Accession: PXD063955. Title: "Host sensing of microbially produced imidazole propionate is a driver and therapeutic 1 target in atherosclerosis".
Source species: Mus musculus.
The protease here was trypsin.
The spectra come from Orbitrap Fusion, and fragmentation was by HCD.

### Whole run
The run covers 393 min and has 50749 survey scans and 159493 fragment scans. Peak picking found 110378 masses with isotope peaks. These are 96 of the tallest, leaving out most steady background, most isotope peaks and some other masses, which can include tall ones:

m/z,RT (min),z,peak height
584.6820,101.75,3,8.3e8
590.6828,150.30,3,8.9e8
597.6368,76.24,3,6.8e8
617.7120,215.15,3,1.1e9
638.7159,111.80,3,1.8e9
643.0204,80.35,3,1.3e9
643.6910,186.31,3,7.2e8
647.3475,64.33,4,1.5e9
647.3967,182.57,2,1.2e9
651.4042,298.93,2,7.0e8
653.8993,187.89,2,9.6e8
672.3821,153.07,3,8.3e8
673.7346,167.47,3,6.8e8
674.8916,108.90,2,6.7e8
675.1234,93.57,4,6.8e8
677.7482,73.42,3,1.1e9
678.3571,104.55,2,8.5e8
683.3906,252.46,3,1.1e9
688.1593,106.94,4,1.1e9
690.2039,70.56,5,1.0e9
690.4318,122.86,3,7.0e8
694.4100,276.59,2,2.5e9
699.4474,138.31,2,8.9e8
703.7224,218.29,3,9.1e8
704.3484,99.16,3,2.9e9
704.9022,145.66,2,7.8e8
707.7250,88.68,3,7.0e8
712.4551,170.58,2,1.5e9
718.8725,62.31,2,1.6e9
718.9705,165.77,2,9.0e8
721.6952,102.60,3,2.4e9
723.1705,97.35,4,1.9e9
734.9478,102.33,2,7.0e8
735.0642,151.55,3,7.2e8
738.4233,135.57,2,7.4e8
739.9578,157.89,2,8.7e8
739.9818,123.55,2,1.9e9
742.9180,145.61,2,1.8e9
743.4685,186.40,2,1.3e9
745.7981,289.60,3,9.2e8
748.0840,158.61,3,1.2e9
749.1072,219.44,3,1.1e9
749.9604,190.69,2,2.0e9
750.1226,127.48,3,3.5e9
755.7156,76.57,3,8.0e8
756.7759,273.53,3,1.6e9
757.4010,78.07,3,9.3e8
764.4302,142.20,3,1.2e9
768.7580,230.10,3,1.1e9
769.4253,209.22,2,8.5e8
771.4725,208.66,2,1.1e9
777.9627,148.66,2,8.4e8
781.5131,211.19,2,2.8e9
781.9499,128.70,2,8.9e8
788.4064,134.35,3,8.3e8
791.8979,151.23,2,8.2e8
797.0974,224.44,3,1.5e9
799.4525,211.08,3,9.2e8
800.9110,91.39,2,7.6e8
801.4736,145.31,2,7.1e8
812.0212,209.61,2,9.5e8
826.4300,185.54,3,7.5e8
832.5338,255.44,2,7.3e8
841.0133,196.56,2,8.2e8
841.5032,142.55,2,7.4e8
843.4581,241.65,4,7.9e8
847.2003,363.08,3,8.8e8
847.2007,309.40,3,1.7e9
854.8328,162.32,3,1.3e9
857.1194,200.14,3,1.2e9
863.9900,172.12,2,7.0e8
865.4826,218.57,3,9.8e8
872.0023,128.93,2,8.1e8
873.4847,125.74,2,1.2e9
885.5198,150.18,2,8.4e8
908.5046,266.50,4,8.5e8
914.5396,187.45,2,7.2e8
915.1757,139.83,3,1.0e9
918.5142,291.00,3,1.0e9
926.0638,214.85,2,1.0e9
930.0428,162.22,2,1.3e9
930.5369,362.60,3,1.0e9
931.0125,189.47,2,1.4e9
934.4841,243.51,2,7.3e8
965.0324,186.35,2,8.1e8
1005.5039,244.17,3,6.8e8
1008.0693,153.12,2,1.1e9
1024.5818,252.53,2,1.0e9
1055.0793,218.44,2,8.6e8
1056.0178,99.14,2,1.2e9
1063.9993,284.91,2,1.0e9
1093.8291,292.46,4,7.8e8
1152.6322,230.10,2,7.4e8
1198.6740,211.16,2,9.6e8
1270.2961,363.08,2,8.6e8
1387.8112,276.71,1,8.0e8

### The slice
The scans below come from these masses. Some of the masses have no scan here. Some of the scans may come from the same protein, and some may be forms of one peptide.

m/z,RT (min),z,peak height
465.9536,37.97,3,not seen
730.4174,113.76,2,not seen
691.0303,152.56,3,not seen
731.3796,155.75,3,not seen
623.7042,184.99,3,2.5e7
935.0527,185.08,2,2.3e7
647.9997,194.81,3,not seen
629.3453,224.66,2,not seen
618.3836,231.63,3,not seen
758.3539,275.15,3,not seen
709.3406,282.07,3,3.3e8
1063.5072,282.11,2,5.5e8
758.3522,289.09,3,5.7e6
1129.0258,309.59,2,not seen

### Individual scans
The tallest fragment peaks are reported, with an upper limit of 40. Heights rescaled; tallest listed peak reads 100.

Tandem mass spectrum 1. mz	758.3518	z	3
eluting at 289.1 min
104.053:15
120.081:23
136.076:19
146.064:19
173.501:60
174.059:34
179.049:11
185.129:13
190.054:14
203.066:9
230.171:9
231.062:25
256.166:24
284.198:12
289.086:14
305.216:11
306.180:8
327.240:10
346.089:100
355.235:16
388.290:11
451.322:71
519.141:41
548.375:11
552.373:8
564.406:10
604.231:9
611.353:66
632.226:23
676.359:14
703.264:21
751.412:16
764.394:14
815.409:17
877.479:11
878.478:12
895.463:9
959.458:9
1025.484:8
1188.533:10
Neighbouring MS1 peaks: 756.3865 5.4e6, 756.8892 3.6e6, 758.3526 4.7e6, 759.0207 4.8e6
Matched peaks: internal DDD (346.089), y1 (451.322), y2 (611.353), b4 (519.141), b1 (174.059), internal DD (231.062), internal IAA (256.166), b5 (632.226), b6 (703.264), a1 (146.064), y4 (815.409), internal AALV (355.235), y4-CH4SO (751.412), immonium M (104.053), b2 (289.086), internal IA (185.129), internal ALV (284.198), whole tag (305.216), y8 (1188.533), y6-CH4SO (895.463), a5 (604.231), internal DD-CO (203.066), y6 (959.458), y2 2+ (306.180)
Interpretation: [Acetyl]-MDDDIAALVVDNGSGM[Oxidation]C[Carbamidomethyl]K[TMTpro] - almost certain
Protein: Actin, cytoplasmic 1 (Actb, P60710)

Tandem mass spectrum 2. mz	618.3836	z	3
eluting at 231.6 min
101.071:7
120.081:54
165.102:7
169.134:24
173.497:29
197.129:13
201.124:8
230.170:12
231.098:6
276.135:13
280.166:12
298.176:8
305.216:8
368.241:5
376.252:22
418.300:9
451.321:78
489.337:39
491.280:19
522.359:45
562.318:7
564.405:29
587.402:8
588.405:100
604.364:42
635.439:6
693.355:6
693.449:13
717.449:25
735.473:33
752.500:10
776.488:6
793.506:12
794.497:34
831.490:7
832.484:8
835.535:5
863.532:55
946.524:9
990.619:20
Matched peaks: b3 (588.405), y1 (451.321), b5 (863.532), immonium F (120.081), b2 (489.337), y4 (794.497), b4 (735.473), y2 (564.405), internal PV-CO (169.134), b1 (376.252), y6 (990.619), y3 (693.449), internal PV (197.129), internal FQ (276.135), internal PVT-H2O (280.166), internal VT (201.124), whole tag (305.216), internal PVT (298.176), immonium Q (101.071), internal TE (231.098), y4-H2O (776.488), a5 (835.535)
Interpretation: [TMTpro]-ALVFQPVTELK[TMTpro] - almost certain
Protein: ATP-dependent 6-phosphofructokinase, muscle type (Pfkm, P47857)
Likely also present: [TMTpro]-ADLINNLGTIAK[TMTpro] (3+, m/z 617.71): b2 (491.280), y2 (522.359), b3 (604.364), y3 (635.439), b4 (717.449), b5 (831.490)

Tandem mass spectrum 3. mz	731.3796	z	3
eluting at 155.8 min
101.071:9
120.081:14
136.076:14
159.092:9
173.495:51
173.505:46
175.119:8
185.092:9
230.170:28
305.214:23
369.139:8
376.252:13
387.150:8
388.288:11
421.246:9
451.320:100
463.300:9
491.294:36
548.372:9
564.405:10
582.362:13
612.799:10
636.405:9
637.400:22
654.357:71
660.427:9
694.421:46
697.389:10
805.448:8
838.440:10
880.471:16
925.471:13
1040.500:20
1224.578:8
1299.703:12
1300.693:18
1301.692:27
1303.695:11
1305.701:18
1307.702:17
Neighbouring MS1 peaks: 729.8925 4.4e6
Matched peaks: y1 (451.320), b2 (654.357), y3 (694.421), b1 (491.294), whole tag (305.214), y2 (637.400), b6 (1040.500), immonium Y (136.076), b5 (925.471), b4 (838.440), internal PS (185.092), immonium Q (101.071), immonium W (159.092), a1 (463.300), internal PSSD (387.150), y4-NH3 (805.448), b8-H2O (1224.578)
Interpretation: [TMTpro]-WYPSSDTTQQGWK[TMTpro] - almost certain
Protein: RNA-binding protein with multiple splicing 2 (Rbpms2, Q8VC52)

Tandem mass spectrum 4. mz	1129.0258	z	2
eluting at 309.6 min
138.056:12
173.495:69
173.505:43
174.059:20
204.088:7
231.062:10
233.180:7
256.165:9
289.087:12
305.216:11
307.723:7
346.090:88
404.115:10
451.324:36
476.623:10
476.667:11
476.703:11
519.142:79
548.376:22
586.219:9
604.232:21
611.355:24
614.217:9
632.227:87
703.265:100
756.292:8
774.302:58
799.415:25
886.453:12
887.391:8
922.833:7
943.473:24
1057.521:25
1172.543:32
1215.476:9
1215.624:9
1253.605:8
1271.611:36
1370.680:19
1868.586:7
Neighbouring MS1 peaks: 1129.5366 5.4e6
Against scan 1, the neutral mass is about 16.00 Da lighter. The peaks in common include that scan's b1, b2, b4, b5, b6, y1 and y2. Moved by the same mass: scan 1's y4 to 799.415, y6 to 943.473, y8 to 1172.543.
Matched peaks: b6 (703.265), internal DDD (346.090), b5 (632.227), b4 (519.142), b7 (774.302), y9 (1271.611), y1 (451.324), y8 (1172.543), y7 (1057.521), y4 (799.415), y6 (943.473), y2 (611.355), a5 (604.232), b1 (174.059), y10 (1370.680), y5 (886.453), b2 (289.087), whole tag (305.216), b3 (404.115), internal DD (231.062), internal IAA (256.165), b5-H2O (614.217), b8 (887.391), y9-H2O (1253.605), b7-H2O (756.292)
Interpretation: [Acetyl]-MDDDIAALVVDNGSGMC[Carbamidomethyl]K[TMTpro] - almost certain
Protein: Actin, cytoplasmic 1 (Actb, P60710)

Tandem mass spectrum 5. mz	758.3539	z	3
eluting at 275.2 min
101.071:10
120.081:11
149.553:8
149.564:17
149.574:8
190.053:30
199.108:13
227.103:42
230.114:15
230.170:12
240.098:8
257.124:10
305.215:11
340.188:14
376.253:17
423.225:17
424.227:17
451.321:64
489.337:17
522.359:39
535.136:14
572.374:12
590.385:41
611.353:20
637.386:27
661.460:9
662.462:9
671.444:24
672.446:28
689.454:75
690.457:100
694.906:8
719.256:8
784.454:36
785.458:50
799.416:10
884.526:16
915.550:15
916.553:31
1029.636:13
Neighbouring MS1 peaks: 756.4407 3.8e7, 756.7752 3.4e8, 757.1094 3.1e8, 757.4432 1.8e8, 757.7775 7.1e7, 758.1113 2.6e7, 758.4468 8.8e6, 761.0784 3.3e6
Against scan 4, this peptide measures about 16.00 Da heavier. Recurring here: that scan's y1, y2 and y4. Shifted by that mass: that scan's b4 to 535.136, b6 to 719.256.
Matched peaks: y1 (451.321), b1 (190.053), y2 (611.353), b4 (535.136), whole tag (305.215), y4 (799.416), b6 (719.256)
Interpretation: [Acetyl]-M[Oxidation]DDDIAALVVDNGSGMC[Carbamidomethyl]K[TMTpro] - highly likely
Protein: Actin, cytoplasmic 1 (Actb, P60710)
Likely also present: [TMTpro]-ALTVPELTQQVFDAK[TMTpro] (3+, m/z 756.78): b2 (489.337), y2 (522.359), b3 (590.385), y3 (637.386), b4 (689.454), y4 (784.454), b6 (915.550)

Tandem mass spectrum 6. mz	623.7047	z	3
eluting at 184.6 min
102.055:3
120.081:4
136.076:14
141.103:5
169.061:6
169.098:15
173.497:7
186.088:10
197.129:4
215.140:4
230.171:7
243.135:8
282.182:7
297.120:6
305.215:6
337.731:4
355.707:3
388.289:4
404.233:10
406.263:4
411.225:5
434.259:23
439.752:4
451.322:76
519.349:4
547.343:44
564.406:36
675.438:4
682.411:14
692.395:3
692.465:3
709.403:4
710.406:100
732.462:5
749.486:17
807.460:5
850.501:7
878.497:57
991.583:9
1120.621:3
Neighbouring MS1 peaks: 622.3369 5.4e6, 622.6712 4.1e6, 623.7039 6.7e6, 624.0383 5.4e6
Matched peaks: b3 (710.406), y1 (451.322), b5 (878.497), b2 (547.343), y2 (564.406), b1 (434.259), y4 (749.486), internal PA (169.098), a3 (682.411), immonium Y (136.076), internal GQ (186.088), b6 (991.583), internal LE (243.135), a5 (850.501), internal PAL (282.182), whole tag (305.215), internal PA-CO (141.103), internal PALE (411.225), y4-NH3 (732.462), b4 (807.460), a2 (519.349), internal LE-CO (215.140), y3-NH3 (675.438), a1 (406.263), y3 (692.465), immonium E (102.055), b7 (1120.621), b3-H2O (692.395)
Interpretation: [TMTpro]-ELYPALEGQLK[TMTpro] - almost certain
Protein: UDP-glucose:glycoprotein glucosyltransferase 1 (Uggt1, Q6P5E4)

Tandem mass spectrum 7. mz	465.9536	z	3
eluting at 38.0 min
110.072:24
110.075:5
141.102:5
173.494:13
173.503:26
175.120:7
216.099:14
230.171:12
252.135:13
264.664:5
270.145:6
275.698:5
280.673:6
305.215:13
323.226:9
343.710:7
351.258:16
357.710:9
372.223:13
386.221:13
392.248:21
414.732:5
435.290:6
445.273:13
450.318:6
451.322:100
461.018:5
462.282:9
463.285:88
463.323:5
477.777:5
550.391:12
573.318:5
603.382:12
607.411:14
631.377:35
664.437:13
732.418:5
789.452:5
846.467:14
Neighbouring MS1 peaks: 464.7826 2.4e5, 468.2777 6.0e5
Matched peaks: y1 (451.322), b2 (463.285), b4 (631.377), b1 (392.248), y3 (607.411), internal TGG (216.099), b7 (846.467), y4 (664.437), internal PAT-H2O (252.135), b2-H2O (445.273), whole tag (305.215), y2 (550.391), a4 (603.382), a2 (435.290), internal PAT (270.145), b5 (732.418), b6 (789.452), y2 2+ (275.698)
Interpretation: [TMTpro]-SAPATGGVK[TMTpro] - almost certain
Protein: Histone H3.1 (H3c1, P68433) (or a close relative)

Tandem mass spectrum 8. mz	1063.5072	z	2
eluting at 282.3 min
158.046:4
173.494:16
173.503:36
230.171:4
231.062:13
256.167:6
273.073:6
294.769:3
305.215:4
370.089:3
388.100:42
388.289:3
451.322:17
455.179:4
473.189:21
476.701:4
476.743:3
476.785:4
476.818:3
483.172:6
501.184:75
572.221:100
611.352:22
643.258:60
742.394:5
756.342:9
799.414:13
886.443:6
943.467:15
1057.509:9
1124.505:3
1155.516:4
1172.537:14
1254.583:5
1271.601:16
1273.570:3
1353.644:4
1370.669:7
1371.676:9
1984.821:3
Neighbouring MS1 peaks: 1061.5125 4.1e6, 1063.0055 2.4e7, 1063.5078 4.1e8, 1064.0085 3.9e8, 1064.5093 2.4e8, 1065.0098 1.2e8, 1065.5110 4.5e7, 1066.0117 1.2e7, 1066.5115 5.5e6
Compared with scan 4, the neutral mass is about 131.04 Da lighter. The peaks in common include that scan's y2, y4, y5, y6, y7, y8, y9 and y10. Shifted by that mass: scan 4's b2 to 158.046 (b1 here), b3 to 273.073 (b2 here), b4 to 388.100 (b3 here), b5 to 501.184 (b4 here), b6 to 572.221 (b5 here).
Matched peaks: b5 (572.221), b4 (501.184), b6 (643.258), b3 (388.100), y2 (611.352), a4 (473.189), y1 (451.322), y9 (1271.601), y6 (943.467), y8 (1172.537), internal DD (231.062), y4 (799.414), b7 (756.342), y7 (1057.509), y10 13C (1371.676), y10 (1370.669), b4-H2O (483.172), internal IAA (256.167), b2 (273.073), y5 (886.443), y3 (742.394), y9-NH3 (1254.583), y10-NH3 (1353.644), y8-NH3 (1155.516), whole tag (305.215), b1 (158.046), b3-H2O (370.089)
Interpretation: [Acetyl]-DDDIAALVVDNGSGMC[Carbamidomethyl]K[TMTpro] - almost certain
Protein: Actin, cytoplasmic 1 (Actb, P60710)

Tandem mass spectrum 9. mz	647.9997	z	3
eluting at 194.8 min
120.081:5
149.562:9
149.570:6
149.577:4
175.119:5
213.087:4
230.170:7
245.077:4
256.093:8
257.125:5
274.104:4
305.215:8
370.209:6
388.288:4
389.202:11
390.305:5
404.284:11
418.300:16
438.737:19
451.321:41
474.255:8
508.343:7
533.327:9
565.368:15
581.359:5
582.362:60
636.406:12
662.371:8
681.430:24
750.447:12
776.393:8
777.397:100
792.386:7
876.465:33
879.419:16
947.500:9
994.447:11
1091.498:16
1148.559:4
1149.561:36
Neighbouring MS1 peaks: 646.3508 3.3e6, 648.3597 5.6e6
Matched peaks: y8 (879.419), b1 (418.300), y10 (1091.498), b2 (565.368), b4 (750.447), b3 (636.406), y9 (994.447), whole tag (305.215), y7 (792.386), a1 (390.305), immonium F (120.081), y1 (175.119)
Interpretation: [TMTpro]-IFANTPDSGC[Carbamidomethyl]VLGMR - almost certain
Protein: ATP-dependent 6-phosphofructokinase, muscle type (Pfkm, P47857)
Likely also present: [TMTpro]-VEEDVASDLVMK[TMTpro] (3+, m/z 648.36): y1 (451.321), b2 (533.327), y2 (582.362), b3 (662.371), y3 (681.430), b4 (777.397), b5 (876.465), b6 (947.500), b8 (1149.561)

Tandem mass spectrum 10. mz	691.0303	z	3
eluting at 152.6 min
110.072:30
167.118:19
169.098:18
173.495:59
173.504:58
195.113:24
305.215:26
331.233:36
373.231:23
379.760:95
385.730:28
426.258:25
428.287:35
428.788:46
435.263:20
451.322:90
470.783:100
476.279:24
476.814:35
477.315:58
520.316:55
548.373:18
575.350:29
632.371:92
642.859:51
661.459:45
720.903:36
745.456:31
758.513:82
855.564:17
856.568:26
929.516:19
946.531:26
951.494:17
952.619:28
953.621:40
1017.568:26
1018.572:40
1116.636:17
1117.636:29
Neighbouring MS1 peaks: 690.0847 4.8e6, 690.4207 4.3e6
Matched peaks: b7 2+ (470.783), b8 2+ (520.316), b10 2+ (642.859), b12 2+ (720.903), immonium H (110.072), b5 2+ (385.730), whole tag (305.215), b6-H2O 2+ (426.258), b6 2+ (435.263)
Interpretation: [TMTpro]-GGLHTVAVMNVGAPAAGMN - more likely than not
Protein: ATP-dependent 6-phosphofructokinase, muscle type (Pfkm, P47857), if the peptide is right

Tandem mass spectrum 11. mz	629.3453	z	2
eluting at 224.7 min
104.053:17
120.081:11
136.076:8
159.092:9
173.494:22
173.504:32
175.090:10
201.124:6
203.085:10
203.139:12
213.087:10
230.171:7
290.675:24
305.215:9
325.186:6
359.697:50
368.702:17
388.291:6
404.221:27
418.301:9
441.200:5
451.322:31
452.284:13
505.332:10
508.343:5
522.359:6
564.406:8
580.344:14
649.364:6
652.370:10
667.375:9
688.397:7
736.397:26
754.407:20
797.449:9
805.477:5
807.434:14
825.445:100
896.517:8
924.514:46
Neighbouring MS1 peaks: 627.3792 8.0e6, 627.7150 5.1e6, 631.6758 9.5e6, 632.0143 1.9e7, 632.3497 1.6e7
Matched peaks: b5 (825.445), b6 (924.514), b4-H2O (736.397), b4 (754.407), immonium M (104.053), b5-H2O (807.434), b2 (580.344), b1 (452.284), y2 (203.139), immonium F (120.081), internal MA (203.085), internal MA-CO (175.090), b3 (667.375), whole tag (305.215), a5 (797.449), a6 (896.517), b3-H2O (649.364)
Interpretation: [TMTpro]-FQSSAVMAL - almost certain
Protein: Histone H3.1 (H3c1, P68433) (or a close relative)

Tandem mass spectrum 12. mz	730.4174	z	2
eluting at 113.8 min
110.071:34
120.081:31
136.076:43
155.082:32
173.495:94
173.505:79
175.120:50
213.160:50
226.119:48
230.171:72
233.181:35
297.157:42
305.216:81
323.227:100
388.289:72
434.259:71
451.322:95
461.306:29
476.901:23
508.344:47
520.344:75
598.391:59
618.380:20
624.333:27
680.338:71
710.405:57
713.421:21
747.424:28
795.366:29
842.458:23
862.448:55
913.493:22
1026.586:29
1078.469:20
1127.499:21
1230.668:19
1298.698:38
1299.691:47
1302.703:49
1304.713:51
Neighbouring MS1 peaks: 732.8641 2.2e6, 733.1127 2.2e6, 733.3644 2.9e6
Matched peaks: y1 (451.322), whole tag (305.216), b1 (434.259), y2 (598.391), b5 (862.448), immonium F (120.081), y6 (1026.586), b4 (747.424), y4 (842.458), y5 (913.493), y3 (713.421), b3 (618.380)
Interpretation: [TMTpro]-EIAQ[Deamidated]DFK[TMTpro] - almost certain
Protein: Histone H3.1 (H3c1, P68433) (or a close relative)

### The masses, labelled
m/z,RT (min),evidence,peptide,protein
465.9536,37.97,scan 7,[TMTpro]-SAPATGGVK[TMTpro],H3c1 (or a close relative)
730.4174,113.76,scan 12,[TMTpro]-EIAQ[Deamidated]DFK[TMTpro],H3c1 (or a close relative)
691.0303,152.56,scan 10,[TMTpro]-GGLHTVAVMNVGAPAAGMN (uncertain),"Pfkm, if the peptide is right"
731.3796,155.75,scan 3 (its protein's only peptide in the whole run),[TMTpro]-WYPSSDTTQQGWK[TMTpro],Rbpms2 (rests on one peptide)
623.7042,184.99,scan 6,[TMTpro]-ELYPALEGQLK[TMTpro],Uggt1
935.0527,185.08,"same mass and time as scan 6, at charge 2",[TMTpro]-ELYPALEGQLK[TMTpro],Uggt1
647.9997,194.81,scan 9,[TMTpro]-IFANTPDSGC[Carbamidomethyl]VLGMR,Pfkm
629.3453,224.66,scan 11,[TMTpro]-FQSSAVMAL,H3c1 (or a close relative)
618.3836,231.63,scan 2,[TMTpro]-ALVFQPVTELK[TMTpro],Pfkm
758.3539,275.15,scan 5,[Acetyl]-M[Oxidation]DDDIAALVVDNGSGMC[Carbamidomethyl]K[TMTpro],Actb
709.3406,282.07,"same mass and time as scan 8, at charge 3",[Acetyl]-DDDIAALVVDNGSGMC[Carbamidomethyl]K[TMTpro],Actb
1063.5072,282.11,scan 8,[Acetyl]-DDDIAALVVDNGSGMC[Carbamidomethyl]K[TMTpro],Actb
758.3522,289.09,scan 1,[Acetyl]-MDDDIAALVVDNGSGM[Oxidation]C[Carbamidomethyl]K[TMTpro],Actb
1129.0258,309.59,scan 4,[Acetyl]-MDDDIAALVVDNGSGMC[Carbamidomethyl]K[TMTpro],Actb

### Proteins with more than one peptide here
- Scans 1, 4, 5 and 8: 2 peptides of Actin, cytoplasmic 1 (Actb, P60710). These scans cover residues 1-18 of its 375 residues.
- Scans 2 and 9: 2 peptides of ATP-dependent 6-phosphofructokinase, muscle type (Pfkm, P47857). These scans cover residues 700-714 and 717-727 of its 780 residues. Scan 10 may belong here too.
- Scans 7, 11 and 12: 3 peptides of Histone H3.1 (H3c1, P68433). These scans cover residues 29-37, 74-80 and 85-93 of its 136 residues. Each could also come from a close relative.